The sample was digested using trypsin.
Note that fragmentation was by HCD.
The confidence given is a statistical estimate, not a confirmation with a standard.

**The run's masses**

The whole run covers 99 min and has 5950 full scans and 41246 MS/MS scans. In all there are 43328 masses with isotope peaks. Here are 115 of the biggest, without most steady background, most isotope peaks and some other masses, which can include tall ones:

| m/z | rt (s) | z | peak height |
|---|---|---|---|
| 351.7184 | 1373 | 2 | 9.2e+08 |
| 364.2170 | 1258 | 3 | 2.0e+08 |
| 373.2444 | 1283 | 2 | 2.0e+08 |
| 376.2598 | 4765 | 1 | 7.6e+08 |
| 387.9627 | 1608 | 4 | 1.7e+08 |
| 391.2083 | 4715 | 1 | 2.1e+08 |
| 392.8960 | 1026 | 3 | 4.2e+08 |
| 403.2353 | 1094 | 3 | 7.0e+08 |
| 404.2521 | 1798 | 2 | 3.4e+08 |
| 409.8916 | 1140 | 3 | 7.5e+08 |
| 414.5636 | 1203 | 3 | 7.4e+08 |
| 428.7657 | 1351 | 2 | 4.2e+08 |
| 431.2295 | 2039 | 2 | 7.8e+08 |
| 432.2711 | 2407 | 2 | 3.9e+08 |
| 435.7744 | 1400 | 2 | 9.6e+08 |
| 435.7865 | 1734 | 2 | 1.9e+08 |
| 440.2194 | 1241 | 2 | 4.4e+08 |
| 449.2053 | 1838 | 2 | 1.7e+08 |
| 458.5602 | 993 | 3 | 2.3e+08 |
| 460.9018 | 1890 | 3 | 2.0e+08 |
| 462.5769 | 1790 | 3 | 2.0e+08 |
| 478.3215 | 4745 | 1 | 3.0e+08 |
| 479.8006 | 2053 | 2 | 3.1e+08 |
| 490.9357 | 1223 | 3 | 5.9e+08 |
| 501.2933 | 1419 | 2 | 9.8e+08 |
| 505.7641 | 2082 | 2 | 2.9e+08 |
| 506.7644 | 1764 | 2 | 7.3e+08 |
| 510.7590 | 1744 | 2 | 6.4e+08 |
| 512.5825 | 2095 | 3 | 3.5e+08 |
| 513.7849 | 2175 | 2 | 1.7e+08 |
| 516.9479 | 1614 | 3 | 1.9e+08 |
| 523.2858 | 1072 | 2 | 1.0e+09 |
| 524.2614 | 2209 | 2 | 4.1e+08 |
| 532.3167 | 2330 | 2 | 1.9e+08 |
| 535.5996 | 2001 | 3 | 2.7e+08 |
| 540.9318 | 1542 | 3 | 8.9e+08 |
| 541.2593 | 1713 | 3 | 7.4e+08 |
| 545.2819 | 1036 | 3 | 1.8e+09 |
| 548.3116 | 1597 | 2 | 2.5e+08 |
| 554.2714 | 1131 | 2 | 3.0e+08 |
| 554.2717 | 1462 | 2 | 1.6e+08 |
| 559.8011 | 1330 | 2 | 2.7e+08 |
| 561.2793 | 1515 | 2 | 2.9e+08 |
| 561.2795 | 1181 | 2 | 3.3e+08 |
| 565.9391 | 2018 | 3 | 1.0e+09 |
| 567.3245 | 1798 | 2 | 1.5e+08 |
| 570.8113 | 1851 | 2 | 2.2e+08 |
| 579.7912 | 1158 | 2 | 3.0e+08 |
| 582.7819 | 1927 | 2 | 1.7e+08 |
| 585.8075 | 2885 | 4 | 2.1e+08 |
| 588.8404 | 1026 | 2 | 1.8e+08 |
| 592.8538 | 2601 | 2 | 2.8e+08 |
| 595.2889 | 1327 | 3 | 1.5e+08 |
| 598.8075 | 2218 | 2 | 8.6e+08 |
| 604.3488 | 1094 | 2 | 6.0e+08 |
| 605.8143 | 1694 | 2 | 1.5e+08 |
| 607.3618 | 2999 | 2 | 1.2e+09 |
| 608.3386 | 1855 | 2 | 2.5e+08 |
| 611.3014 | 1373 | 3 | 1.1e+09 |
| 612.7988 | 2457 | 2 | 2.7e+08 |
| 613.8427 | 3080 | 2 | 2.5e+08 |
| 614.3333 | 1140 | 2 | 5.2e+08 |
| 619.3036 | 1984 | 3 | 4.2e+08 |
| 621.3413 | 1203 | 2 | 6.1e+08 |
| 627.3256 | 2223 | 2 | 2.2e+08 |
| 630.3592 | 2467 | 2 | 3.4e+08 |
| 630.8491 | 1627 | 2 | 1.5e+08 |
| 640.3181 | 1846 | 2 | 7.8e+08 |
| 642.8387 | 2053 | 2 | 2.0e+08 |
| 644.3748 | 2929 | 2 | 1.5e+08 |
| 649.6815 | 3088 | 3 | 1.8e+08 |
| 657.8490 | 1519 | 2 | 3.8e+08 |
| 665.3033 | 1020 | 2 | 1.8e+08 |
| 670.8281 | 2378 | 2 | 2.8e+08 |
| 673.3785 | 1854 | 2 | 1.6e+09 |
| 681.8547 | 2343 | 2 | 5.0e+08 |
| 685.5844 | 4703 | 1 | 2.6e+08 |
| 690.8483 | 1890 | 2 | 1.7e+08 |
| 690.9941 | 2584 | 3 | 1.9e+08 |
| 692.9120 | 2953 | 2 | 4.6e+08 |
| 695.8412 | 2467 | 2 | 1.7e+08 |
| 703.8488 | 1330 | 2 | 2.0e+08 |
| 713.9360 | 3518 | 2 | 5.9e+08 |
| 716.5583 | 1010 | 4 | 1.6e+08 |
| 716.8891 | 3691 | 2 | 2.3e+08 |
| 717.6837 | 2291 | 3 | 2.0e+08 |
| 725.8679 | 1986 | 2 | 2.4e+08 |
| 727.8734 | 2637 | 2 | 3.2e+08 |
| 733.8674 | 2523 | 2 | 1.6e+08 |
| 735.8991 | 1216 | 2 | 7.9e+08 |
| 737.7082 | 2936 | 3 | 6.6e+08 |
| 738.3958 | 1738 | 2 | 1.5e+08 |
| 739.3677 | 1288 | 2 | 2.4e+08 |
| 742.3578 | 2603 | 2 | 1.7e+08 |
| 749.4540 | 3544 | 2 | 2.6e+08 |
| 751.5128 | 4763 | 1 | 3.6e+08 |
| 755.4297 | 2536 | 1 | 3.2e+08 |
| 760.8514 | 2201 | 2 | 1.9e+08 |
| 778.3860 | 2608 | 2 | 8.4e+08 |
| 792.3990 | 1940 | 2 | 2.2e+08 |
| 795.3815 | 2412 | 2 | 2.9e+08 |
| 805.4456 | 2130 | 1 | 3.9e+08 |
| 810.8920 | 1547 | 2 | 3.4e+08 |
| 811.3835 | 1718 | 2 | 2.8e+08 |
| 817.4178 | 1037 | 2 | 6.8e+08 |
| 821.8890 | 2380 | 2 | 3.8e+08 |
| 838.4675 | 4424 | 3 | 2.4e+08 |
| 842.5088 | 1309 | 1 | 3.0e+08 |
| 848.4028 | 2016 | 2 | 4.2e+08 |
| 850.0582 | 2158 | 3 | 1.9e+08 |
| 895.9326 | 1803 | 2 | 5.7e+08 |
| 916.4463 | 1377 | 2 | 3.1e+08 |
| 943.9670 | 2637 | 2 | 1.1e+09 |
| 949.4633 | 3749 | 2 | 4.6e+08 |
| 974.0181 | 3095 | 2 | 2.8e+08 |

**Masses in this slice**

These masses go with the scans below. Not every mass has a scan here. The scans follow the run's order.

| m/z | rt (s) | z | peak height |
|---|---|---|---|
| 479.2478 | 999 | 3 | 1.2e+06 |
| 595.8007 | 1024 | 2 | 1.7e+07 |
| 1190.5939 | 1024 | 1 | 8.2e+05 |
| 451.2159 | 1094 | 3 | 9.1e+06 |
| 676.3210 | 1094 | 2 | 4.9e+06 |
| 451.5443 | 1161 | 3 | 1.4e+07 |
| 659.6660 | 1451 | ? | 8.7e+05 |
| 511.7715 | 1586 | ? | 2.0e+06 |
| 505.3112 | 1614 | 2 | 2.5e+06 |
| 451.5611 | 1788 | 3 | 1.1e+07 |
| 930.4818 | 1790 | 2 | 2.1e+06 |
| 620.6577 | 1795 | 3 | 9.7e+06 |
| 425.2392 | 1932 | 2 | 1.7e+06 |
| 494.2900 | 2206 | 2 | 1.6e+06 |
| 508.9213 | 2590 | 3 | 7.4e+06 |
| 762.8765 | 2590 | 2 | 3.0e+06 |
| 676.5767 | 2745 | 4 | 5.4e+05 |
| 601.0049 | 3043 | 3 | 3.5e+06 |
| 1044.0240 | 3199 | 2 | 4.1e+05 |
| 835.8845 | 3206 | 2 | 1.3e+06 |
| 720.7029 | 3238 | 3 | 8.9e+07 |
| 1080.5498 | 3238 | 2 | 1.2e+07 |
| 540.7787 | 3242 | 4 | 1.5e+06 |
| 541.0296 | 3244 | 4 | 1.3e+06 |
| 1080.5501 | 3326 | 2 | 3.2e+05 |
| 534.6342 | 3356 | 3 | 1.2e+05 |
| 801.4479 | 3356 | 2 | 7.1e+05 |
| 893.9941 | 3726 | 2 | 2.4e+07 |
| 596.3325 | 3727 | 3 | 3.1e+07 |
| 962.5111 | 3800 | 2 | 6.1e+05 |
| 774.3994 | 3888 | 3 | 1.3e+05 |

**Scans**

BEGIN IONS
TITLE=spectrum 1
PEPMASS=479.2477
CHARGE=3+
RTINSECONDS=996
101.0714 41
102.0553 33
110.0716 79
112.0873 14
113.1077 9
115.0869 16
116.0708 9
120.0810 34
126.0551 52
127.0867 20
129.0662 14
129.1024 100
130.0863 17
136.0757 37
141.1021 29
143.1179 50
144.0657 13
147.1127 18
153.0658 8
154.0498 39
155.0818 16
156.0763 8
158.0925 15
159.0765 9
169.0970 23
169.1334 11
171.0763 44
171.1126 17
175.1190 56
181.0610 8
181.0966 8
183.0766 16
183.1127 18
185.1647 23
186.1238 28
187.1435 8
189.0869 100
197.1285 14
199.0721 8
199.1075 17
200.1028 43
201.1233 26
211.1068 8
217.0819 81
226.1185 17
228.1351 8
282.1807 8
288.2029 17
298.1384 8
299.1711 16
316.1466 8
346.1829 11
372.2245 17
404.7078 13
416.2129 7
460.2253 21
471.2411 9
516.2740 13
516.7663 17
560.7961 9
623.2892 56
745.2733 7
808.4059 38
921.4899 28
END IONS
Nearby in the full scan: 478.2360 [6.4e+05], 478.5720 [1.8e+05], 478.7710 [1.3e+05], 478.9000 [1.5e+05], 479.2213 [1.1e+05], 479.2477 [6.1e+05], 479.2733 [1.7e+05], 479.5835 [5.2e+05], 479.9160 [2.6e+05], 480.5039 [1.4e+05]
Sequences that fit:
  SEVAQIK[+57.0215]YNGNR (fairly confident)
Peak identities:
* 175.1190 = y1
* 346.1829 = y3
* 460.2253 = y4
* 623.2892 = y5
* 808.4059 = y6
* 404.7078 = y6 2+
* 921.4899 = y7
* 560.7961 = y9 2+
* 217.0819 = b2
* 316.1466 = b3
* 158.0925 = y1-NH3
* 516.7663 = y8-NH3 2+
* 199.0721 = b2-H2O
* 298.1384 = b3-H2O
* 189.0869 = a2
* 299.1711 = internal VAQ
* 101.0714 = immonium Q
* 102.0553 = immonium E
* 112.0873 = immonium R-NH3
* 136.0757 = immonium Y

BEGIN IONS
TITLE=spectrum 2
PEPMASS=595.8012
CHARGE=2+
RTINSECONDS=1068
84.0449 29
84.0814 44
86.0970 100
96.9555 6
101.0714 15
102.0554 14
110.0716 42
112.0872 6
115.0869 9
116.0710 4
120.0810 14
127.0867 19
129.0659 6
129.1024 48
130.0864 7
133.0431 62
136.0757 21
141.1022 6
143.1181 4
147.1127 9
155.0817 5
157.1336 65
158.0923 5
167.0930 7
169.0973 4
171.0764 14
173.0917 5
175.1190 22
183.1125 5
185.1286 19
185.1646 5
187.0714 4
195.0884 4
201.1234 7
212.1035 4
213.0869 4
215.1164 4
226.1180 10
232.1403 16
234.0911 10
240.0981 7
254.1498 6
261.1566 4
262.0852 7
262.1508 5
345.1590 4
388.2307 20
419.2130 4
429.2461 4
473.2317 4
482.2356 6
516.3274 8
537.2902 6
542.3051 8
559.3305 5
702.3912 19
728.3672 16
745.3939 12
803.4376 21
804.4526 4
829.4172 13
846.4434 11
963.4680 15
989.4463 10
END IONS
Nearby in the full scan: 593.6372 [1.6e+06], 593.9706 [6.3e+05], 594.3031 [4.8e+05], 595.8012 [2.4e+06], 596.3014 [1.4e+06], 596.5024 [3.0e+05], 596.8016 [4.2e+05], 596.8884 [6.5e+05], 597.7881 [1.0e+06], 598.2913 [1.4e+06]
Sequences that fit:
  ALC[+57.0215]TGEK[+43.0058]GVGR (fairly confident)
Peak identities:
* 175.1190 = y1
* 232.1403 = y2
* 388.2307 = y4
* 559.3305 = y5
* 745.3939 = y7
* 846.4434 = y8
* 185.1286 = b2
* 345.1590 = b3
* 158.0923 = y1-NH3
* 215.1164 = y2-NH3
* 542.3051 = y5-NH3
* 728.3672 = y7-NH3
* 829.4172 = y8-NH3
* 989.4463 = y9-NH3
* 157.1336 = a2
* 84.0449 = immonium E-H2O
* 86.0970 = immonium L/I
* 102.0554 = immonium E
* 112.0872 = immonium R-NH3
* 133.0431 = immonium C(cam)

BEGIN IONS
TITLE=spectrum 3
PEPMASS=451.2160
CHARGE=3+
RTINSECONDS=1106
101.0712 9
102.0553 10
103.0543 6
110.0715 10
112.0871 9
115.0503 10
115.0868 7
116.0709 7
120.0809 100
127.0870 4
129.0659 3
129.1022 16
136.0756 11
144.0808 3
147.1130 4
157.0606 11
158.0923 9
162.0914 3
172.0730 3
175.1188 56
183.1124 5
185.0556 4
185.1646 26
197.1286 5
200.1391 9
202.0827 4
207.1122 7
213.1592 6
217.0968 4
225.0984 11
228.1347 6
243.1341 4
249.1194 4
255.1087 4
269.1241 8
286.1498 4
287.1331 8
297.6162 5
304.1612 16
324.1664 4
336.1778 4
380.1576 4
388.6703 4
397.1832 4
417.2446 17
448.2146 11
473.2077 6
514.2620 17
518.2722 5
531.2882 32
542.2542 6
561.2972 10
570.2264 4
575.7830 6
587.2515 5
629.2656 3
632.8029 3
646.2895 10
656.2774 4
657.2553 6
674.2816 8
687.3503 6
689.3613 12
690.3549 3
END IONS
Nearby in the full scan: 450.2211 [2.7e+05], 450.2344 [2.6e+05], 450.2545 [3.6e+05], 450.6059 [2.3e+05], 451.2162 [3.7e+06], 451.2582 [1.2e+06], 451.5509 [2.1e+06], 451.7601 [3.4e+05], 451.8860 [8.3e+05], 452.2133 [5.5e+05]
Sequences that fit:
  SNDRNSFNLER (confident)
Peak identities:
* 175.1188 = y1
* 304.1612 = y2
* 417.2446 = y3
* 531.2882 = y4
* 518.2722 = y8 2+
* 575.7830 = y9 2+
* 632.8029 = y10 2+
* 202.0827 = b2
* 473.2077 = b4
* 587.2515 = b5
* 674.2816 = b6
* 158.0923 = y1-NH3
* 286.1498 = y2-H2O
* 287.1331 = y2-NH3
* 514.2620 = y4-NH3
* 185.0556 = b2-NH3
* 570.2264 = b5-NH3
* 656.2774 = b6-H2O
* 657.2553 = b6-NH3
* 646.2895 = a6
* 200.1391 = internal NL-CO
* 228.1347 = internal NL
* 243.1341 = internal LE
* 102.0553 = immonium E
* 112.0871 = immonium R-NH3
* 120.0809 = immonium F

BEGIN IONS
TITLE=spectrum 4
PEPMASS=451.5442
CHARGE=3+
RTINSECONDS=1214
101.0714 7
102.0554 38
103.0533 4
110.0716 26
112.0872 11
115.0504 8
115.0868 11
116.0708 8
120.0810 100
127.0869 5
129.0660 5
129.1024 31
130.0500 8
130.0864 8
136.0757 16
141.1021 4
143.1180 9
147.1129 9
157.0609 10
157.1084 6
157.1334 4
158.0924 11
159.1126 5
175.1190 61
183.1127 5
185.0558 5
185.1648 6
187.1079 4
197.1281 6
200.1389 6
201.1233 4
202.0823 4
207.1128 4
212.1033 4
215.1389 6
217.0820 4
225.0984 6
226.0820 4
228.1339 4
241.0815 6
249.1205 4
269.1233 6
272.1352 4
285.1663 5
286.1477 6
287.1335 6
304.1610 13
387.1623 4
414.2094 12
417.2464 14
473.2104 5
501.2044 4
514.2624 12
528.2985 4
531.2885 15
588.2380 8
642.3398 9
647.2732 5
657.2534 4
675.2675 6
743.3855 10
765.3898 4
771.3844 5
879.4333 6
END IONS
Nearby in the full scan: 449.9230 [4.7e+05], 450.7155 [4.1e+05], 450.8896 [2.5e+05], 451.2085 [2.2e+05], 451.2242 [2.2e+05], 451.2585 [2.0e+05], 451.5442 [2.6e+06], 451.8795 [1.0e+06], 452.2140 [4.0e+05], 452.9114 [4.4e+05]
Against scan 3, this peptide measures about 0.98 Da heavier. Shared peaks include that scan's b2, b4, y1, y2, y3 and y4. Moved by the same mass: scan 3's b5 to 588.2380, b6 to 675.2675.
Sequences that fit:
  SNDRN[+0.9840]SFNLER (leaning)
  SNDR[+0.9840]NSFNLER (doubtful)
Same sequence; the site is what is uncertain.
Peak identities (top candidate):
* 175.1190 = y1
* 304.1610 = y2
* 417.2464 = y3
* 531.2885 = y4
* 765.3898 = y6
* 202.0823 = b2
* 473.2104 = b4
* 588.2380 = b5
* 675.2675 = b6
* 157.1084 = y1-H2O
* 158.0924 = y1-NH3
* 286.1477 = y2-H2O
* 287.1335 = y2-NH3
* 514.2624 = y4-NH3
* 185.0558 = b2-NH3
* 657.2534 = b6-H2O
* 647.2732 = a6
* 200.1389 = internal NL-CO
* 228.1339 = internal NL
* 272.1352 = internal DR
* 387.1623 = internal DRN[+0.9840]
* 501.2044 = internal NDRN[+0.9840]
* 102.0554 = immonium E
* 112.0872 = immonium R-NH3
* 120.0810 = immonium F

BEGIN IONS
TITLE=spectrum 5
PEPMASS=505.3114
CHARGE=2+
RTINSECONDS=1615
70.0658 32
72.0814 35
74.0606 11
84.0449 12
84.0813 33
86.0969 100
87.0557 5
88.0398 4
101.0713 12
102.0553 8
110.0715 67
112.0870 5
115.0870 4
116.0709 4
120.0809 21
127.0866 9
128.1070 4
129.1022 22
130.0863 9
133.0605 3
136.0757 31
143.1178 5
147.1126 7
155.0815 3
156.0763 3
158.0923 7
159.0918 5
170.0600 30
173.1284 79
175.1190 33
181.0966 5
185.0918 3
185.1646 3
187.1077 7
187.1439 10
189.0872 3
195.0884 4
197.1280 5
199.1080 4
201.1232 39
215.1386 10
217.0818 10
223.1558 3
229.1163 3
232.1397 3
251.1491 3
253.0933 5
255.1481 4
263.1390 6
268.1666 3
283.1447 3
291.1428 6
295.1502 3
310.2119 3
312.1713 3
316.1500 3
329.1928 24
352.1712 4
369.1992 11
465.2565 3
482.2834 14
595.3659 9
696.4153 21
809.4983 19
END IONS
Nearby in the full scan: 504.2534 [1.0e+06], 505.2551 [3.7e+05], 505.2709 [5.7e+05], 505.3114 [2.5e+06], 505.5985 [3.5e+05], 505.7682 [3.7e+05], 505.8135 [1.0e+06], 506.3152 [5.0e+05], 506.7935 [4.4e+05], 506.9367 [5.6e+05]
Sequences that fit:
  TVITILGHR (confident)
Peak identities:
* 175.1190 = y1
* 369.1992 = y3
* 482.2834 = y4
* 595.3659 = y5
* 696.4153 = y6
* 809.4983 = y7
* 201.1232 = b2
* 158.0923 = y1-NH3
* 295.1502 = y2-NH3
* 352.1712 = y3-NH3
* 465.2565 = y4-NH3
* 74.0606 = a1
* 173.1284 = a2
* 187.1439 = internal IT-CO
* 195.0884 = internal GH
* 197.1280 = internal IT-H2O
* 215.1386 = internal IT
* 72.0814 = immonium V
* 86.0969 = immonium L/I
* 110.0715 = immonium H
* 112.0870 = immonium R-NH3

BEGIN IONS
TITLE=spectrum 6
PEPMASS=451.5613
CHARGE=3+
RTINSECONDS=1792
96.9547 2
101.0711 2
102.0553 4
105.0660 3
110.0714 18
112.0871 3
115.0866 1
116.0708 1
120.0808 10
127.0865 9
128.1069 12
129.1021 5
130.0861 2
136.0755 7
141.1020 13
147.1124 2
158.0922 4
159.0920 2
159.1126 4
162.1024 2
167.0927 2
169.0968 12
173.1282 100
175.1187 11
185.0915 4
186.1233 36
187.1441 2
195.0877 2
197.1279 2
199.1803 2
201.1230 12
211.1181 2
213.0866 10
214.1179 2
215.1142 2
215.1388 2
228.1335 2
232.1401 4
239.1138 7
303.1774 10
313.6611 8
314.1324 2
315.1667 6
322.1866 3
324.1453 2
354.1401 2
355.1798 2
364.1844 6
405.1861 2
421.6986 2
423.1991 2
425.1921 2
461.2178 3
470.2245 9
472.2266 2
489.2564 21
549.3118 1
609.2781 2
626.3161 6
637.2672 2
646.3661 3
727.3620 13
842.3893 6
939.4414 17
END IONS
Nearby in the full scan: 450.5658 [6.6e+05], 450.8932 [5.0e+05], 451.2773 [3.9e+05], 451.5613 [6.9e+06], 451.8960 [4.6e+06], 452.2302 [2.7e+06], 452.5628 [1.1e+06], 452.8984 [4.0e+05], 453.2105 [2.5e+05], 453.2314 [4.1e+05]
Sequences that fit:
  SINVPDTHWAGR (confident)
Peak identities:
* 175.1187 = y1
* 232.1401 = y2
* 303.1774 = y3
* 489.2564 = y4
* 313.6611 = y5 2+
* 364.1844 = y6 2+
* 842.3893 = y7
* 421.6986 = y7 2+
* 939.4414 = y8
* 470.2245 = y8 2+
* 201.1230 = b2
* 315.1667 = b3
* 626.3161 = b6
* 727.3620 = b7
* 158.0922 = y1-NH3
* 215.1142 = y2-NH3
* 472.2266 = y4-NH3
* 355.1798 = y6-H2O 2+
* 461.2178 = y8-H2O 2+
* 173.1282 = a2
* 185.0915 = internal PD-CO
* 186.1233 = internal NV-CO
* 197.1279 = internal VP
* 211.1181 = internal TH-CO
* 213.0866 = internal PD
* 214.1179 = internal NV
* 228.1335 = internal IN
* 239.1138 = internal TH
* 314.1324 = internal PDT
* 324.1453 = internal HW
* 354.1401 = internal DTH
* 425.1921 = internal THW
* 637.2672 = internal PDTHW
* 110.0714 = immonium H
* 112.0871 = immonium R-NH3
* 159.0920 = immonium W

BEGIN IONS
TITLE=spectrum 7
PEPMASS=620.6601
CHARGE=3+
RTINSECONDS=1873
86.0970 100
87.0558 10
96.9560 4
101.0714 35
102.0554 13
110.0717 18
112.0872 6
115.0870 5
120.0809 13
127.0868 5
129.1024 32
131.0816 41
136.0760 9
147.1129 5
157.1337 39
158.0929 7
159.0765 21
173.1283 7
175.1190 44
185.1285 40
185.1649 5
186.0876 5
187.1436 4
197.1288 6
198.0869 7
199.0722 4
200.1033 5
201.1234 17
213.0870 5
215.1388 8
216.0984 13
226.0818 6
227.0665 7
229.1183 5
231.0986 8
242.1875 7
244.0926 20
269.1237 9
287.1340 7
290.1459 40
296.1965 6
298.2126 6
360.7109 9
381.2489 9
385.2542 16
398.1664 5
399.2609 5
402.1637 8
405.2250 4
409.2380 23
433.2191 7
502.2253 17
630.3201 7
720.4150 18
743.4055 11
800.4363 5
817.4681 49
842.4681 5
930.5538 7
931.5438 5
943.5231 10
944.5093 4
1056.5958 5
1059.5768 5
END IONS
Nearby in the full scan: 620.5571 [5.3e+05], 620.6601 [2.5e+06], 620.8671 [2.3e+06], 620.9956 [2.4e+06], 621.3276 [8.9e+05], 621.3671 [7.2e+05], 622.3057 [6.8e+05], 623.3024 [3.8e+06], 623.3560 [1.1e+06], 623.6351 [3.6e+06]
Sequences that fit:
  SAQDIANTELPPTHPIR (confident)
Peak identities:
* 175.1190 = y1
* 385.2542 = y3
* 720.4150 = y6
* 360.7109 = y6 2+
* 817.4681 = y7
* 409.2380 = y7 2+
* 930.5538 = y8
* 159.0765 = b2
* 287.1340 = b3
* 402.1637 = b4
* 158.0929 = y1-NH3
* 800.4363 = y7-NH3
* 269.1237 = b3-H2O
* 131.0816 = a2
* 186.0876 = internal AN
* 198.0869 = internal NT-H2O
* 200.1033 = internal AQ
* 201.1234 = internal DI-CO
* 213.0870 = internal TE-H2O
* 216.0984 = internal NT
* 229.1183 = internal DI
* 231.0986 = internal TE
* 244.0926 = internal QD
* 433.2191 = internal PPTH
* 86.0970 = immonium L/I
* 87.0558 = immonium N
* 101.0714 = immonium Q
* 102.0554 = immonium E
* 110.0717 = immonium H
* 112.0872 = immonium R-NH3
Likely interfering peptide: AILTVLKPDDR, 2+, precursor 620.87. Ions: b2 185.1285, y2 290.1459, b3 298.2126, b4 399.2609, y4 502.2253, y5 630.3201, y6 743.4055, y7 842.4681, y8 943.5231

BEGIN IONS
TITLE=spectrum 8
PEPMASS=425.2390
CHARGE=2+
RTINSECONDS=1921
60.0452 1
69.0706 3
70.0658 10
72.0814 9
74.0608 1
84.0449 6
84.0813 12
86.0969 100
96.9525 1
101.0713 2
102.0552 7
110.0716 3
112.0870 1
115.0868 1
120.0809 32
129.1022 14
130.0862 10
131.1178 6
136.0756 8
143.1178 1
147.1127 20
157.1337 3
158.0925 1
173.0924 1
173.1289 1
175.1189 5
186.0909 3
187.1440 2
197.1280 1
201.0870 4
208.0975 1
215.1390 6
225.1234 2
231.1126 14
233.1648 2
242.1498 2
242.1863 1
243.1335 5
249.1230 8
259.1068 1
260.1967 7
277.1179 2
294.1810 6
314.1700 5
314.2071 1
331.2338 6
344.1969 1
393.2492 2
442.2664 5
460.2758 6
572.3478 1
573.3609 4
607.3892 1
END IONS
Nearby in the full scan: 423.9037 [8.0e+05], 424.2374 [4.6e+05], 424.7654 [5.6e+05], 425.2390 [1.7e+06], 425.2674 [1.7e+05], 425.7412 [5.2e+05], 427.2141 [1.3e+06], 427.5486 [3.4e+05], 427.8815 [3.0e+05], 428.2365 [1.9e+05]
Sequences that fit:
  EFIEALK (confident)
Peak identities:
* 147.1127 = y1
* 260.1967 = y2
* 331.2338 = y3
* 460.2758 = y4
* 573.3609 = y5
* 277.1179 = b2
* 129.1022 = y1-H2O
* 130.0862 = y1-NH3
* 242.1863 = y2-H2O
* 314.2071 = y3-NH3
* 442.2664 = y4-H2O
* 259.1068 = b2-H2O
* 102.0552 = a1
* 249.1230 = a2
* 173.0924 = internal EA-CO
* 201.0870 = internal EA
* 215.1390 = internal IE-CO
* 225.1234 = internal IE-H2O
* 243.1335 = internal IE
* 314.1700 = internal IEA
* 84.0449 = immonium E-H2O
* 84.0813 = immonium K-NH3
* 86.0969 = immonium L/I
* 120.0809 = immonium F

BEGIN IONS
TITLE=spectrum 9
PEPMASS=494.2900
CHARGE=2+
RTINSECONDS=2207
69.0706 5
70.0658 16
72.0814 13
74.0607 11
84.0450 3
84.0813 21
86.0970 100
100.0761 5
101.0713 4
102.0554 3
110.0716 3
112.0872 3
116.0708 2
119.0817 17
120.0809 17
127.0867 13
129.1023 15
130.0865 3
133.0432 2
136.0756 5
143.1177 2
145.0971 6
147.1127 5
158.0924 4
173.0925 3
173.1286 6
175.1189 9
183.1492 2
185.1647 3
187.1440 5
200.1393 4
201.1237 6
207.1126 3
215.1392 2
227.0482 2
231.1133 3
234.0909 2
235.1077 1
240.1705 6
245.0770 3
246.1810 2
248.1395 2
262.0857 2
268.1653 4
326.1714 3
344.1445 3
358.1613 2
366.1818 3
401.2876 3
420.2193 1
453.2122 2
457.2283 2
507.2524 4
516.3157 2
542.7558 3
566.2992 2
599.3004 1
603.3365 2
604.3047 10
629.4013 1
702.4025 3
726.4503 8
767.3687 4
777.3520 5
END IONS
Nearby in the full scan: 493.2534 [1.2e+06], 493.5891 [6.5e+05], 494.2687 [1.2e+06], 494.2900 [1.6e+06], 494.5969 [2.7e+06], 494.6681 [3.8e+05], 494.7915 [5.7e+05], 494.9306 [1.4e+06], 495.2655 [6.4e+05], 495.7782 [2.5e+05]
Sequences that fit:
  ATIVDEIVK (fairly confident)
Peak identities:
* 147.1127 = y1
* 246.1810 = y2
* 603.3365 = y5
* 702.4025 = y6
* 173.0925 = b2
* 129.1023 = y1-H2O
* 130.0865 = y1-NH3
* 268.1653 = b3-H2O
* 145.0971 = a2
* 344.1445 = internal VDE
* 358.1613 = internal DEI
* 457.2283 = internal IVDE
* 72.0814 = immonium V
* 74.0607 = immonium T
* 84.0450 = immonium E-H2O
* 84.0813 = immonium K-NH3
* 86.0970 = immonium L/I
* 102.0554 = immonium E

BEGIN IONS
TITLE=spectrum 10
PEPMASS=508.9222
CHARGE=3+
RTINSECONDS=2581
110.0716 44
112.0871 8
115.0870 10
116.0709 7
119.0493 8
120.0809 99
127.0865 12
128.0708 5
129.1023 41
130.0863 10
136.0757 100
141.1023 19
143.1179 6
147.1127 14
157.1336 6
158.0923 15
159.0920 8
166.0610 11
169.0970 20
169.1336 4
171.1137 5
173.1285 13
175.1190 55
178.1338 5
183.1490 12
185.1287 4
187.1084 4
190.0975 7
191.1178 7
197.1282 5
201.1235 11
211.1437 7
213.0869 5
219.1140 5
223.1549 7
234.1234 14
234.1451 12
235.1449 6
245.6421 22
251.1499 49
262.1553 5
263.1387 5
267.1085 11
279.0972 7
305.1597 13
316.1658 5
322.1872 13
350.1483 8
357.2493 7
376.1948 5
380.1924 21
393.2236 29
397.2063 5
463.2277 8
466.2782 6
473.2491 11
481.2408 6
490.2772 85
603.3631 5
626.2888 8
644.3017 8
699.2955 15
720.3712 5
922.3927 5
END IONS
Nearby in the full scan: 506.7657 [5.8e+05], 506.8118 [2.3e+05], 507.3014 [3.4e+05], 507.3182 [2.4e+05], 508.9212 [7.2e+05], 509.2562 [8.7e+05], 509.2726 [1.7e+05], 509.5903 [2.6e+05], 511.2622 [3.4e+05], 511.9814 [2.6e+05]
Sequences that fit:
  LHETYYDIPAFR (confident)
Peak identities:
* 175.1190 = y1
* 322.1872 = y2
* 393.2236 = y3
* 490.2772 = y4
* 245.6421 = y4 2+
* 603.3631 = y5
* 251.1499 = b2
* 380.1924 = b3
* 481.2408 = b4
* 644.3017 = b5
* 922.3927 = b7
* 158.0923 = y1-NH3
* 305.1597 = y2-NH3
* 376.1948 = y3-NH3
* 473.2491 = y4-NH3
* 463.2277 = b4-H2O
* 626.2888 = b5-H2O
* 223.1549 = a2
* 141.1023 = internal PA-CO
* 169.0970 = internal PA
* 183.1490 = internal IP-CO
* 191.1178 = internal AF-CO
* 211.1437 = internal IP
* 219.1140 = internal AF
* 267.1085 = internal HE
* 279.0972 = internal YD
* 316.1658 = internal PAF
* 397.2063 = internal DIPA
* 110.0716 = immonium H
* 112.0871 = immonium R-NH3
* 120.0809 = immonium F
* 136.0757 = immonium Y

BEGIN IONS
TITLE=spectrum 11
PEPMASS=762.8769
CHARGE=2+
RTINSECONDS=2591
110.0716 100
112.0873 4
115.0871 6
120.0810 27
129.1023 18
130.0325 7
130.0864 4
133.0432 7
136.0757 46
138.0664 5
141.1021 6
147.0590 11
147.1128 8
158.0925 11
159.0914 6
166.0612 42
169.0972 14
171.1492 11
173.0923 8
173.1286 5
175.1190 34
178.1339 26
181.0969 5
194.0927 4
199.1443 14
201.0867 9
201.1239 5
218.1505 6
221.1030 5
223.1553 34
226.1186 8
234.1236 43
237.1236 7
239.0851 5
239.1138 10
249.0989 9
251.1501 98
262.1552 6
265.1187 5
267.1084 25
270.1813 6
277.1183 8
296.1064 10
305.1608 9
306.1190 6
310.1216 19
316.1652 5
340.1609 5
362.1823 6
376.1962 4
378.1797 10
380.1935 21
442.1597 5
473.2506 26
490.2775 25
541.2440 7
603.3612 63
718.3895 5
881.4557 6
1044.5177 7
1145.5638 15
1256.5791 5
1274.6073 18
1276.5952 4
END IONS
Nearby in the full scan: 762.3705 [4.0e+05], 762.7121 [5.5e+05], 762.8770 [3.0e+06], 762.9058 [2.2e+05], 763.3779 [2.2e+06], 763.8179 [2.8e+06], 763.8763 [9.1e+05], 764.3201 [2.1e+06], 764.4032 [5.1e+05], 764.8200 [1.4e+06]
The same neutral mass as scan 10, at another charge and at about the same time. Recurring here: that scan's b2, b3, y1, y4 and y5.
Sequences that fit:
  LHETYYDIPAFR (confident)
Peak identities:
* 175.1190 = y1
* 490.2775 = y4
* 603.3612 = y5
* 718.3895 = y6
* 881.4557 = y7
* 1044.5177 = y8
* 1145.5638 = y9
* 1274.6073 = y10
* 251.1501 = b2
* 380.1935 = b3
* 158.0925 = y1-NH3
* 305.1608 = y2-NH3
* 376.1962 = y3-NH3
* 473.2506 = y4-NH3
* 362.1823 = b3-H2O
* 223.1553 = a2
* 141.1021 = internal PA-CO
* 169.0972 = internal PA
* 237.1236 = internal TY-CO
* 239.1138 = internal HE-CO
* 249.0989 = internal HE-H2O
* 265.1187 = internal TY
* 267.1084 = internal HE
* 316.1652 = internal PAF
* 442.1597 = internal YYD
* 110.0716 = immonium H
* 112.0873 = immonium R-NH3
* 120.0810 = immonium F
* 136.0757 = immonium Y

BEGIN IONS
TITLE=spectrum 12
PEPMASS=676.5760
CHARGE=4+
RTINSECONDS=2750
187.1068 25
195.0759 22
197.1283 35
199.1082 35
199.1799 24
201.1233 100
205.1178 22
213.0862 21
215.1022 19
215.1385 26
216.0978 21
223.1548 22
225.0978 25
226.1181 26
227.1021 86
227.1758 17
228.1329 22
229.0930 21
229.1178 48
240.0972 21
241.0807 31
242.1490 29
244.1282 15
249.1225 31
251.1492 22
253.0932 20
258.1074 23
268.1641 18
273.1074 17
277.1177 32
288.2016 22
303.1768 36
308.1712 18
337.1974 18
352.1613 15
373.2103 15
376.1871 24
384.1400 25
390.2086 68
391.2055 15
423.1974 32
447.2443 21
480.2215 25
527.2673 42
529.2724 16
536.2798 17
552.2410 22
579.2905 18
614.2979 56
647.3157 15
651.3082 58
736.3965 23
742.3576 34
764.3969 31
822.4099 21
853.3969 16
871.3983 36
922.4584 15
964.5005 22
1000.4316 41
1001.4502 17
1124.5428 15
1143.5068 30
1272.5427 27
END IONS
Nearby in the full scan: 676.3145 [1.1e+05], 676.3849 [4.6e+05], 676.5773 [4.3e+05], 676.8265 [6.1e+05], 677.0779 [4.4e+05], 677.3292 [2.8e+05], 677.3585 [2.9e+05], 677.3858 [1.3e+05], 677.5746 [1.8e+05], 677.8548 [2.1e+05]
Sequences that fit:
  VEDGLHIISPELQEE[+14.0157]EEQSHSQR (leaning)
  VEDGLHIISPELQE[+14.0157]EEEQSHSQR (doubtful)
  VEDGLHIISPELQEEE[+14.0157]EQSHSQR (doubtful)
Same sequence; the site is what is uncertain.
Peak identities (top candidate):
* 303.1768 = y2
* 390.2086 = y3
* 527.2673 = y4
* 614.2979 = y5
* 742.3576 = y6
* 871.3983 = y7
* 1143.5068 = y9
* 1272.5427 = y10
* 229.1178 = b2
* 651.3082 = b6
* 764.3969 = b7
* 964.5005 = b9
* 853.3969 = y7-H2O
* 201.1233 = a2
* 736.3965 = a7
* 308.1712 = internal GLH
* 423.1974 = internal DGLH

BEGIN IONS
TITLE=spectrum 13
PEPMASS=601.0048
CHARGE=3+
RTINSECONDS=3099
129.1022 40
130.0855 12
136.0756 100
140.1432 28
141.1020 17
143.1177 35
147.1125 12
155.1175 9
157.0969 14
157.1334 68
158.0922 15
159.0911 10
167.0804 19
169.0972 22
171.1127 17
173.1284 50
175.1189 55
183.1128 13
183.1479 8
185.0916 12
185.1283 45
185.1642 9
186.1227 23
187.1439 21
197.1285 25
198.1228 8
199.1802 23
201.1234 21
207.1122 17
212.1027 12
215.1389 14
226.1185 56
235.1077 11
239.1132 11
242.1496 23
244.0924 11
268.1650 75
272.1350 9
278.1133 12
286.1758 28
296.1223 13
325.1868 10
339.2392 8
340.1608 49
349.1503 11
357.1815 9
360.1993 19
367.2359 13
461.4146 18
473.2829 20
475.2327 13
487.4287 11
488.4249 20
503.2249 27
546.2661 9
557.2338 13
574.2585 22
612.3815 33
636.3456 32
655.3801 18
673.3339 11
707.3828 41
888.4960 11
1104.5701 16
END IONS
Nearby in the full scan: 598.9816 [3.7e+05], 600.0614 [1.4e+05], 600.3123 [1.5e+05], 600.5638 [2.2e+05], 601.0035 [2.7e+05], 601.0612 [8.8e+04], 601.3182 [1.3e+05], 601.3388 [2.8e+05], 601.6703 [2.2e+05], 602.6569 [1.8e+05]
Sequences that fit:
  GDAIK[+57.0215]LPAGTIAYLANR (leaning)
Peak identities:
* 175.1189 = y1
* 360.1993 = y3
* 473.2829 = y4
* 636.3456 = y5
* 707.3828 = y6
* 244.0924 = b3
* 655.3801 = b6
* 158.0922 = y1-NH3
* 272.1350 = y2-NH3
* 226.1185 = internal PAG
* 268.1650 = internal TIA-H2O
* 286.1758 = internal TIA
* 136.0756 = immonium Y

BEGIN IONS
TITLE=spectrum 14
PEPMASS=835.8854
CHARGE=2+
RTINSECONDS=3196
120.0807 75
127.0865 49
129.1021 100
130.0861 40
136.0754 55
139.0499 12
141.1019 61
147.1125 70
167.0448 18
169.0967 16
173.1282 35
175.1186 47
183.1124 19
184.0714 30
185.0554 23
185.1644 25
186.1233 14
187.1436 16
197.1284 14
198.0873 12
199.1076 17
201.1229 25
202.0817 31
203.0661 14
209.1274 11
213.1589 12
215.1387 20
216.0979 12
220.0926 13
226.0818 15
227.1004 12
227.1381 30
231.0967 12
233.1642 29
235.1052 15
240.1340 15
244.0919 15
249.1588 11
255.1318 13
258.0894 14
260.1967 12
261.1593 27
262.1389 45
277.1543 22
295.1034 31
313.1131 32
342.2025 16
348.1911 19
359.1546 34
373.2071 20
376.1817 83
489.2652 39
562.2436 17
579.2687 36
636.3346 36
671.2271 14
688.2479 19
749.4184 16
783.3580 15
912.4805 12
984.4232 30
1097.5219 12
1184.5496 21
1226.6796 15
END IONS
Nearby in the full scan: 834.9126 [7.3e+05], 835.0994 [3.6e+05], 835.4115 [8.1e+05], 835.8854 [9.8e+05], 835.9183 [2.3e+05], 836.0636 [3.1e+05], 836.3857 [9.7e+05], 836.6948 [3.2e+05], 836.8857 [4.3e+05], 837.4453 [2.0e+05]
Sequences that fit:
  [+27.9949]-SSQNNEAYLFINDK (leaning)
Peak identities:
* 147.1125 = y1
* 262.1389 = y2
* 376.1817 = y3
* 489.2652 = y4
* 636.3346 = y5
* 749.4184 = y6
* 912.4805 = y7
* 203.0661 = b2
* 688.2479 = b6
* 129.1021 = y1-H2O
* 130.0861 = y1-NH3
* 359.1546 = y3-NH3
* 185.0554 = b2-H2O
* 313.1131 = b3-H2O
* 671.2271 = b6-NH3
* 348.1911 = internal AYL
* 120.0807 = immonium F
* 136.0754 = immonium Y

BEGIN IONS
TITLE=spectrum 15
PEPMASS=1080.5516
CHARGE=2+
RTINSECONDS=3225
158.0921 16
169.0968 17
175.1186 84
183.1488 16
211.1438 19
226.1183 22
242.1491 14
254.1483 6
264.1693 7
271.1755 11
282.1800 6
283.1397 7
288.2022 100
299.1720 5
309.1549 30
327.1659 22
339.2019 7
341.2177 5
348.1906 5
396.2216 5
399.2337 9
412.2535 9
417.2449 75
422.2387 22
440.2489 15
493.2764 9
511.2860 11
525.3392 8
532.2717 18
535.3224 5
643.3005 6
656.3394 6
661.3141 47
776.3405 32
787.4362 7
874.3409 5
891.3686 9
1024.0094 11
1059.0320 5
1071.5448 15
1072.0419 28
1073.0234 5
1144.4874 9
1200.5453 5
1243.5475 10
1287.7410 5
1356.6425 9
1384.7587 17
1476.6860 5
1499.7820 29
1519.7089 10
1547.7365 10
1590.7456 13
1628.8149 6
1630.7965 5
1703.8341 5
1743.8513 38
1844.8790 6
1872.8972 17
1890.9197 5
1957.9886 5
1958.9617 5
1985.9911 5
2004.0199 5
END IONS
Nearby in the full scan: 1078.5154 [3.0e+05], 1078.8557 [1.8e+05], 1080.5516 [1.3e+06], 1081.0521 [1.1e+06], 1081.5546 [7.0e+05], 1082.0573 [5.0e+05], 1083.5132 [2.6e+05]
Sequences that fit:
  LPAGTIAYLVNRDDEDELR (confident)
Peak identities:
* 175.1186 = y1
* 288.2022 = y2
* 417.2449 = y3
* 532.2717 = y4
* 661.3141 = y5
* 776.3405 = y6
* 891.3686 = y7
* 1024.0094 = y18 2+
* 211.1438 = b2
* 282.1800 = b3
* 339.2019 = b4
* 440.2489 = b5
* 787.4362 = b8
* 1384.7587 = b13
* 1499.7820 = b14
* 1628.8149 = b15
* 1743.8513 = b16
* 1872.8972 = b17
* 1985.9911 = b18
* 158.0921 = y1-NH3
* 271.1755 = y2-NH3
* 399.2337 = y3-H2O
* 643.3005 = y5-H2O
* 874.3409 = y7-NH3
* 1144.4874 = y9-NH3
* 1243.5475 = y10-NH3
* 1356.6425 = y11-NH3
* 1519.7089 = y12-NH3
* 1590.7456 = y13-NH3
* 1703.8341 = y14-NH3
* 264.1693 = b3-H2O
* 422.2387 = b5-H2O
* 535.3224 = b6-H2O
* 183.1488 = a2
* 412.2535 = a5
* 1957.9886 = a18
* 1071.5448 = parent-H2O 2+
* 1072.0419 = parent-NH3 2+
* 169.0968 = internal PA
* 226.1183 = internal PAG
* 327.1659 = internal PAGT
* 348.1906 = internal IAY
* 511.2860 = internal PAGTIA

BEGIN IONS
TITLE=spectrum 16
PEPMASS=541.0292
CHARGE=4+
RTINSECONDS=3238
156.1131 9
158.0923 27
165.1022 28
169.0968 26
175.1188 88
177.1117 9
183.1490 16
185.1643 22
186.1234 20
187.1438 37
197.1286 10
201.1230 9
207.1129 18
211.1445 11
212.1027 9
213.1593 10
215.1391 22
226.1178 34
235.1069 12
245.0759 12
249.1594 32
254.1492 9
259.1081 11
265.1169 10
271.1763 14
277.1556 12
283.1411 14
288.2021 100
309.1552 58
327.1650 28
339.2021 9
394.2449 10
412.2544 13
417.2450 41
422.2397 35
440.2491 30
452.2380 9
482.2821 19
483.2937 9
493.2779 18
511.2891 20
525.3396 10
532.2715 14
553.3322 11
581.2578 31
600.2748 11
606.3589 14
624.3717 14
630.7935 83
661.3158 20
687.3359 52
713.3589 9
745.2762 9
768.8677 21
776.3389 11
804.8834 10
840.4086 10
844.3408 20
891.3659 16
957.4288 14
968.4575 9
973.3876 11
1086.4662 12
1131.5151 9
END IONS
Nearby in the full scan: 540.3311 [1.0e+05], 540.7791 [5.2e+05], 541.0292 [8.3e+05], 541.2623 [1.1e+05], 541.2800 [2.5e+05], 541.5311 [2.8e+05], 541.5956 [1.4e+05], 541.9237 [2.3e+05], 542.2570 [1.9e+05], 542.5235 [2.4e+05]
Sequences that fit:
  LPAGTIAYLVNRDDEDELR picked at isotope +1 (confident)
Peak identities:
* 175.1188 = y1
* 288.2021 = y2
* 417.2450 = y3
* 532.2715 = y4
* 661.3158 = y5
* 776.3389 = y6
* 891.3659 = y7
* 581.2578 = y9 2+
* 630.7935 = y10 2+
* 687.3359 = y11 2+
* 768.8677 = y12 2+
* 211.1445 = b2
* 339.2021 = b4
* 440.2491 = b5
* 553.3322 = b6
* 624.3717 = b7
* 158.0923 = y1-NH3
* 271.1763 = y2-NH3
* 422.2397 = b5-H2O
* 606.3589 = b7-H2O
* 183.1490 = a2
* 412.2544 = a5
* 525.3396 = a6
* 169.0968 = internal PA
* 185.1643 = internal LV-CO
* 187.1438 = internal TI-CO
* 197.1286 = internal TI-H2O
* 207.1129 = internal AY-CO
* 213.1593 = internal LV
* 215.1391 = internal TI
* 226.1178 = internal PAG
* 235.1069 = internal AY
* 245.0759 = internal DE
* 249.1594 = internal YL-CO
* 277.1556 = internal YL
* 327.1650 = internal PAGT
* 511.2891 = internal PAGTIA

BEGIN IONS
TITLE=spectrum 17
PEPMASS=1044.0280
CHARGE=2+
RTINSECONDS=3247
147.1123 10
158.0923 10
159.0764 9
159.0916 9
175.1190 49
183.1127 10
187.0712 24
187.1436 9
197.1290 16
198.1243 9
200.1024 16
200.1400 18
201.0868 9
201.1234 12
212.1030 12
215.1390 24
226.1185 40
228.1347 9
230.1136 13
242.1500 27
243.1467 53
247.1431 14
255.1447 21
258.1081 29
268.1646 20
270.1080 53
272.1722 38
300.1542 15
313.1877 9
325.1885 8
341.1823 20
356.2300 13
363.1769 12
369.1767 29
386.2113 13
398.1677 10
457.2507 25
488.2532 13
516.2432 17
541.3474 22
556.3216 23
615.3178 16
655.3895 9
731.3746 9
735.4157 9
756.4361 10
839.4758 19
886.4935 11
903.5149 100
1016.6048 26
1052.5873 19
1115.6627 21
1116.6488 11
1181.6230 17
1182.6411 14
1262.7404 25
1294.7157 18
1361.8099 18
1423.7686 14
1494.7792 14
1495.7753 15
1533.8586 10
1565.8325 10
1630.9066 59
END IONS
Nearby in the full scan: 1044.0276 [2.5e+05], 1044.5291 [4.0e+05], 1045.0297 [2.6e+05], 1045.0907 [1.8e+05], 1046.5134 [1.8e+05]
Sequences that fit:
  AGELSAAELDNLM[+15.9949]TVVANPR (leaning)
Peak identities:
* 175.1190 = y1
* 272.1722 = y2
* 386.2113 = y3
* 457.2507 = y4
* 556.3216 = y5
* 655.3895 = y6
* 756.4361 = y7
* 258.1081 = b3
* 158.0923 = y1-NH3
* 255.1447 = y2-NH3
* 839.4758 = y8-CH4SO
* 1181.6230 = y11-CH4SO
* 1294.7157 = y12-CH4SO
* 1565.8325 = y15-CH4SO
* 230.1136 = a3

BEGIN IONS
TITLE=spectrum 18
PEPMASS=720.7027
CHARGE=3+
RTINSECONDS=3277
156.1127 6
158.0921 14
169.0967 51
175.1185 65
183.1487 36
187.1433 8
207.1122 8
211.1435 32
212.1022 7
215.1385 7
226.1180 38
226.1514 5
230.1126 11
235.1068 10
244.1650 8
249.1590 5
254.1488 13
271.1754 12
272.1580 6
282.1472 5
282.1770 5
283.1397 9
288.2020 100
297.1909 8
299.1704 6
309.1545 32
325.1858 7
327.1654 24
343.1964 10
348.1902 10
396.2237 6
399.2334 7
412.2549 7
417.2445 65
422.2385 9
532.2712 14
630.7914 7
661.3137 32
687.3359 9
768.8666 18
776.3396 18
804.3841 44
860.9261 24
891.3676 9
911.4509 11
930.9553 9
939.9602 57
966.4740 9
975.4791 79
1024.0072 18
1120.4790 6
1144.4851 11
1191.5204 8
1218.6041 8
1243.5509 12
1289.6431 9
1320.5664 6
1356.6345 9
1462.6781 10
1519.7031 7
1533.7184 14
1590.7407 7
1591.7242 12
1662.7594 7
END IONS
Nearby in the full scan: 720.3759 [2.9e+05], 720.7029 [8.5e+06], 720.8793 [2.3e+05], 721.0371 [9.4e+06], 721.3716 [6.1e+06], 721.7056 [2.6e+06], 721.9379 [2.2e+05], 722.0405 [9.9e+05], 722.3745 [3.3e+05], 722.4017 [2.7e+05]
The same neutral mass as scan 15, in a different charge state. Shared peaks include that scan's y1, y2, y3, y4, y5, y6, y7 and y18 2+.
Sequences that fit:
  LPAGTIAYLVNRDDEDELR (confident)
Peak identities:
* 175.1185 = y1
* 288.2020 = y2
* 417.2445 = y3
* 532.2712 = y4
* 661.3137 = y5
* 776.3396 = y6
* 891.3676 = y7
* 630.7914 = y10 2+
* 687.3359 = y11 2+
* 768.8666 = y12 2+
* 804.3841 = y13 2+
* 860.9261 = y14 2+
* 911.4509 = y15 2+
* 939.9602 = y16 2+
* 975.4791 = y17 2+
* 1024.0072 = y18 2+
* 211.1435 = b2
* 282.1770 = b3
* 158.0921 = y1-NH3
* 271.1754 = y2-NH3
* 399.2334 = y3-H2O
* 1144.4851 = y9-NH3
* 1243.5509 = y10-NH3
* 1356.6345 = y11-NH3
* 1519.7031 = y12-NH3
* 1590.7407 = y13-NH3
* 930.9553 = y16-H2O 2+
* 966.4740 = y17-H2O 2+
* 422.2385 = b5-H2O
* 183.1487 = a2
* 169.0967 = internal PA
* 187.1433 = internal TI-CO
* 207.1122 = internal AY-CO
* 212.1022 = internal AGT-H2O
* 215.1385 = internal TI
* 226.1180 = internal PAG
* 230.1126 = internal AGT
* 235.1068 = internal AY
* 254.1488 = internal GTI-H2O
* 272.1580 = internal GTI
* 327.1654 = internal PAGT
* 343.1964 = internal AGTI
* 348.1902 = internal IAY

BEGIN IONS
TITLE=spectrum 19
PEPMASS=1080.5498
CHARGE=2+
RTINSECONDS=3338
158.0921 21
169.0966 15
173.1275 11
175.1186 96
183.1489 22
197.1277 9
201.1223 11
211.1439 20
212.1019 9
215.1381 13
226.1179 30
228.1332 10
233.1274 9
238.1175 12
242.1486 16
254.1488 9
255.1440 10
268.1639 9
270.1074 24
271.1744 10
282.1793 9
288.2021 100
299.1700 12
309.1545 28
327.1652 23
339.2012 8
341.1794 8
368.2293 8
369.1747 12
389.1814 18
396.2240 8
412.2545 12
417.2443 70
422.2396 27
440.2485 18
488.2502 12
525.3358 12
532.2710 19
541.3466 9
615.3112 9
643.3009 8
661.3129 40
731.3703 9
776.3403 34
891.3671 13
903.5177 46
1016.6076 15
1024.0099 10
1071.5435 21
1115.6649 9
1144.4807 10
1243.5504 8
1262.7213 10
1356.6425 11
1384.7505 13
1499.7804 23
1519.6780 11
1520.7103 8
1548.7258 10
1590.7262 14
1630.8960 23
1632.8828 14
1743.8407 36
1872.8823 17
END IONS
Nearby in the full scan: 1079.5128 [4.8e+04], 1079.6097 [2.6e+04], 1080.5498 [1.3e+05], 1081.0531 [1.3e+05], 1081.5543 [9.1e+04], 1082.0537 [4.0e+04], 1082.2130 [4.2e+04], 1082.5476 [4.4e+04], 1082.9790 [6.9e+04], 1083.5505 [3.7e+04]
Same neutral mass as scan 18, at another charge. Shared peaks include that scan's y1, y2, y3, y4, y5, y6, y7 and y18 2+.
Sequences that fit:
  LPAGTIAYLVNRDDEDELR (confident)
Peak identities:
* 175.1186 = y1
* 288.2021 = y2
* 417.2443 = y3
* 532.2710 = y4
* 661.3129 = y5
* 776.3403 = y6
* 891.3671 = y7
* 1024.0099 = y18 2+
* 211.1439 = b2
* 282.1793 = b3
* 339.2012 = b4
* 440.2485 = b5
* 1384.7505 = b13
* 1499.7804 = b14
* 1743.8407 = b16
* 1872.8823 = b17
* 158.0921 = y1-NH3
* 271.1744 = y2-NH3
* 643.3009 = y5-H2O
* 1144.4807 = y9-NH3
* 1243.5504 = y10-NH3
* 1356.6425 = y11-NH3
* 1590.7262 = y13-NH3
* 422.2396 = b5-H2O
* 183.1489 = a2
* 412.2545 = a5
* 1071.5435 = parent-H2O 2+
* 169.0966 = internal PA
* 197.1277 = internal TI-H2O
* 215.1381 = internal TI
* 226.1179 = internal PAG
* 327.1652 = internal PAGT

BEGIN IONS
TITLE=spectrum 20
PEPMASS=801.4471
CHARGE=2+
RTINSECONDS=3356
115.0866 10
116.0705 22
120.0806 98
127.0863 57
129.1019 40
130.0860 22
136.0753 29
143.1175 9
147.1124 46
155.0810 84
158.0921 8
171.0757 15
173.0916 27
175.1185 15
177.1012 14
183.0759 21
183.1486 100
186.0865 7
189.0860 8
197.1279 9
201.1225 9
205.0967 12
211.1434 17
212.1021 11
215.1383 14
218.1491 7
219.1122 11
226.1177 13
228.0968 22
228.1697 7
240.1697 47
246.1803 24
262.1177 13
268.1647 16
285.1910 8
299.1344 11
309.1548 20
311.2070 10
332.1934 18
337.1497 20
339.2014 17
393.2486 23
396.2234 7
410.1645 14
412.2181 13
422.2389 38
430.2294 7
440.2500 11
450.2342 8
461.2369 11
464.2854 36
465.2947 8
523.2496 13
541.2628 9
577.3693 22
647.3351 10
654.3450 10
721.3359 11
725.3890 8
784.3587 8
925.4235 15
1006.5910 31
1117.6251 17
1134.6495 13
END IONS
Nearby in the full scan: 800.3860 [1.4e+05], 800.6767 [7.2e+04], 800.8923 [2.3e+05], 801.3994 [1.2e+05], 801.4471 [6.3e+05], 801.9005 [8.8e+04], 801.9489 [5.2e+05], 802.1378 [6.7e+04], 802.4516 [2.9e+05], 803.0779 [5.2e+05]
Sequences that fit:
  EAGPIQGGTTIIAFVK (fairly confident)
Peak identities:
* 147.1124 = y1
* 246.1803 = y2
* 393.2486 = y3
* 464.2854 = y4
* 577.3693 = y5
* 1006.5910 = y10
* 1134.6495 = y11
* 129.1019 = y1-H2O
* 130.0860 = y1-NH3
* 228.1697 = y2-H2O
* 1117.6251 = y11-NH3
* 183.0759 = b2-H2O
* 337.1497 = b4-H2O
* 450.2342 = b5-H2O
* 173.0916 = a2
* 226.1177 = internal AGP
* 268.1647 = internal GPI
* 339.2014 = internal PIQ
* 396.2234 = internal GPIQ
* 120.0806 = immonium F
Likely interfering peptide: STGFGLIYDSVENAK, 2+, precursor 800.89. Ions: b2 189.0860, y2 218.1491, y3 332.1934, y4 461.2369, y6 647.3351, y8 925.4235

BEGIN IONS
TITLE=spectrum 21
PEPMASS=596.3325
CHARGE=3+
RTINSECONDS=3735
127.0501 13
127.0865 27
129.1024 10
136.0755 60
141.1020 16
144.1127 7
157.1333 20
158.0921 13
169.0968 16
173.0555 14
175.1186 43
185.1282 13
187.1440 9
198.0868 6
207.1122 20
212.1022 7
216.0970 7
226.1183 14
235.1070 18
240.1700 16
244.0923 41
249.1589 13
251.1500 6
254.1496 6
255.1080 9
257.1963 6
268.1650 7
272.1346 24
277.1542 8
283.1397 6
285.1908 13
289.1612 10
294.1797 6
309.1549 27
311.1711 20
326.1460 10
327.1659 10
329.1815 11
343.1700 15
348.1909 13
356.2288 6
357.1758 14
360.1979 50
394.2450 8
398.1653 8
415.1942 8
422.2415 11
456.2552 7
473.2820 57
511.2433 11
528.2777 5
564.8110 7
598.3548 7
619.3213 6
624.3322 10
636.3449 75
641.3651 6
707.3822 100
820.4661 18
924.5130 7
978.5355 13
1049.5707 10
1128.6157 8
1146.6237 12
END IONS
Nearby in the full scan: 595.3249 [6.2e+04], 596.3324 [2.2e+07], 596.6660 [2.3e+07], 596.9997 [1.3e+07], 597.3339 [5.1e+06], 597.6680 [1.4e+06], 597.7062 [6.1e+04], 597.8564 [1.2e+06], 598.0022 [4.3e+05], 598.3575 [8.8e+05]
Sequences that fit:
  GDAIK[+43.0058]LPAGTIAYLANR (fairly confident)
Peak identities:
* 175.1186 = y1
* 289.1612 = y2
* 360.1979 = y3
* 473.2820 = y4
* 636.3449 = y5
* 707.3822 = y6
* 820.4661 = y7
* 978.5355 = y9
* 1049.5707 = y10
* 1146.6237 = y11
* 173.0555 = b2
* 244.0923 = b3
* 357.1758 = b4
* 528.2777 = b5
* 641.3651 = b6
* 158.0921 = y1-NH3
* 272.1346 = y2-NH3
* 343.1700 = y3-NH3
* 456.2552 = y4-NH3
* 619.3213 = y5-NH3
* 1128.6157 = y11-H2O
* 564.8110 = y11-H2O 2+
* 624.3322 = b6-NH3
* 216.0970 = a3
* 329.1815 = a4
* 141.1020 = internal PA-CO
* 157.1333 = internal AI-CO
* 169.0968 = internal PA
* 185.1282 = internal AI
* 207.1122 = internal AY-CO
* 226.1183 = internal PAG
* 235.1070 = internal AY
* 249.1589 = internal YL-CO
* 257.1963 = internal IK[+43.0058]-CO
* 277.1542 = internal YL
* 285.1908 = internal IK[+43.0058]
* 327.1659 = internal PAGT
* 348.1909 = internal IAY
* 356.2288 = internal AIK[+43.0058]
* 136.0755 = immonium Y

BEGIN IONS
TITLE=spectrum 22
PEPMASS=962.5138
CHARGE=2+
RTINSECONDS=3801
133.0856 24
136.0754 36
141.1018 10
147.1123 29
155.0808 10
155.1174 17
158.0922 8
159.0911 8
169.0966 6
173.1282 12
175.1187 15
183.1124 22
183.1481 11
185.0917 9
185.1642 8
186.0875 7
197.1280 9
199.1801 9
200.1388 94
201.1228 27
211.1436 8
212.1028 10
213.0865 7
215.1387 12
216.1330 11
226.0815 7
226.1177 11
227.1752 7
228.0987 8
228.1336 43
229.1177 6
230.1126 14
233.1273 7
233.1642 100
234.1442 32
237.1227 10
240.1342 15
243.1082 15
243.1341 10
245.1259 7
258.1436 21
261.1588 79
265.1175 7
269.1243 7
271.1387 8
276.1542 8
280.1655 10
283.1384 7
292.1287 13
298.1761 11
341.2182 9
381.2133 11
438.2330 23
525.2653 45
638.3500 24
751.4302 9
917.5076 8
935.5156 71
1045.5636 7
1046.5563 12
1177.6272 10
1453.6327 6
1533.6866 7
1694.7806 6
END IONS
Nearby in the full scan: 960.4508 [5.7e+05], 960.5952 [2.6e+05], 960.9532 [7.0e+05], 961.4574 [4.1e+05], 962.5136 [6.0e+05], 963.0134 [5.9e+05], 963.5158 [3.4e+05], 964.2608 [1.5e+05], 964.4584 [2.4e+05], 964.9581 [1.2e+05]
Sequences that fit:
  FLLSGTQNQPSLLSGFSK (confident)
Peak identities:
* 147.1123 = y1
* 234.1442 = y2
* 381.2133 = y3
* 438.2330 = y4
* 525.2653 = y5
* 638.3500 = y6
* 751.4302 = y7
* 935.5156 = y9
* 1177.6272 = y11
* 261.1588 = b2
* 216.1330 = y2-H2O
* 917.5076 = y9-H2O
* 1045.5636 = y10-H2O
* 1046.5563 = y10-NH3
* 233.1642 = a2
* 173.1282 = internal LS-CO
* 183.1124 = internal LS-H2O
* 185.0917 = internal PS
* 199.1801 = internal LL-CO
* 201.1228 = internal LS
* 212.1028 = internal TQ-H2O
* 226.1177 = internal QP
* 227.1752 = internal LL
* 230.1126 = internal TQ
* 240.1342 = internal LSG-H2O
* 243.1082 = internal QN
* 258.1436 = internal LSG
* 280.1655 = internal PSL-H2O
* 292.1287 = internal SGF
* 298.1761 = internal PSL

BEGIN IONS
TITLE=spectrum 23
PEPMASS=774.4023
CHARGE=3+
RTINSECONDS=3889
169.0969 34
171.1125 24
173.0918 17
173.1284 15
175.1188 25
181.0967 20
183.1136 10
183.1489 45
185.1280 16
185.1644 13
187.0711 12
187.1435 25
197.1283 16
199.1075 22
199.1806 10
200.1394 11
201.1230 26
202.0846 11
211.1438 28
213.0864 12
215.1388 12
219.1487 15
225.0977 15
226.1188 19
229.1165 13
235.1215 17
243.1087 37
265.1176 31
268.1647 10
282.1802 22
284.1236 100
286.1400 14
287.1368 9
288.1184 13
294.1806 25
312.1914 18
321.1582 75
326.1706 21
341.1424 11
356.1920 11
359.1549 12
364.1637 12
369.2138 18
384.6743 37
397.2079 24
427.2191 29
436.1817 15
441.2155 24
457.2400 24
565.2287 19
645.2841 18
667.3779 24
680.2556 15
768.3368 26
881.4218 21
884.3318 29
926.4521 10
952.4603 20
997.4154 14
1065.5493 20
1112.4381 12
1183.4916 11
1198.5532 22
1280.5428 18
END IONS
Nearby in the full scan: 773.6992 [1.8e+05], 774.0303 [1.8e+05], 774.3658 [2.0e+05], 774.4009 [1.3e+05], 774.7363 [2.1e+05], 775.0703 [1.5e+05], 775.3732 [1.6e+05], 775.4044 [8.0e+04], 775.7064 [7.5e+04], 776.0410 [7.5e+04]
Sequences that fit:
  LAPQSHFGNIIVFDDPITLSH (fairly confident)
Peak identities:
* 243.1087 = y2
* 356.1920 = y3
* 457.2400 = y4
* 667.3779 = y6
* 185.1280 = b2
* 282.1802 = b3
* 952.4603 = b9
* 1065.5493 = b10
* 225.0977 = y2-H2O

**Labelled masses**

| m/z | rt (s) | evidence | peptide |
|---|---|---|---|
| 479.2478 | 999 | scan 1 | SEVAQIK[+57.0215]YNGNR |
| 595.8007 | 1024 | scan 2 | ALC[+57.0215]TGEK[+43.0058]GVGR |
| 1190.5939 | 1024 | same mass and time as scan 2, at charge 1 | ALC[+57.0215]TGEK[+43.0058]GVGR |
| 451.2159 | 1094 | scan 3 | SNDRNSFNLER |
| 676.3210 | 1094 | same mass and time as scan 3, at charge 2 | SNDRNSFNLER |
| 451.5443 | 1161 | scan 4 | SNDRN[+0.9840]SFNLER (site uncertain) |
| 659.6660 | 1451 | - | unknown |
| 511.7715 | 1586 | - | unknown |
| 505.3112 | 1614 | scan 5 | TVITILGHR |
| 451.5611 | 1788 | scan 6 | SINVPDTHWAGR |
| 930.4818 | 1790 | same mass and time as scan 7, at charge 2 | SAQDIANTELPPTHPIR |
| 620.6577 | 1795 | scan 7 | SAQDIANTELPPTHPIR |
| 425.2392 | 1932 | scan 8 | EFIEALK |
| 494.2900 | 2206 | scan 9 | ATIVDEIVK |
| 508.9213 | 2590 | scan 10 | LHETYYDIPAFR |
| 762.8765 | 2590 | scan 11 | LHETYYDIPAFR |
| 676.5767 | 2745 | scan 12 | VEDGLHIISPELQEE[+14.0157]EEQSHSQR (site uncertain) |
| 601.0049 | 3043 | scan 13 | GDAIK[+57.0215]LPAGTIAYLANR (uncertain) |
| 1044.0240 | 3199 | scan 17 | AGELSAAELDNLM[+15.9949]TVVANPR (uncertain) |
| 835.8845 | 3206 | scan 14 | [+27.9949]-SSQNNEAYLFINDK (uncertain) |
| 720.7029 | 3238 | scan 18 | LPAGTIAYLVNRDDEDELR |
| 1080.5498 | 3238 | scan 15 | LPAGTIAYLVNRDDEDELR |
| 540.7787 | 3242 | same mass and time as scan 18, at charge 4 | LPAGTIAYLVNRDDEDELR |
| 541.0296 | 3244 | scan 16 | LPAGTIAYLVNRDDEDELR picked at isotope +1 |
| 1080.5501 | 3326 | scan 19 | LPAGTIAYLVNRDDEDELR |
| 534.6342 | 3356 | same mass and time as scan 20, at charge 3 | EAGPIQGGTTIIAFVK |
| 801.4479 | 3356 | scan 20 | EAGPIQGGTTIIAFVK |
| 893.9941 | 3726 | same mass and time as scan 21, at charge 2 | GDAIK[+43.0058]LPAGTIAYLANR |
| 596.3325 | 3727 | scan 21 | GDAIK[+43.0058]LPAGTIAYLANR |
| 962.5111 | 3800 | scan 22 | FLLSGTQNQPSLLSGFSK |
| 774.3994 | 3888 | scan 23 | LAPQSHFGNIIVFDDPITLSH |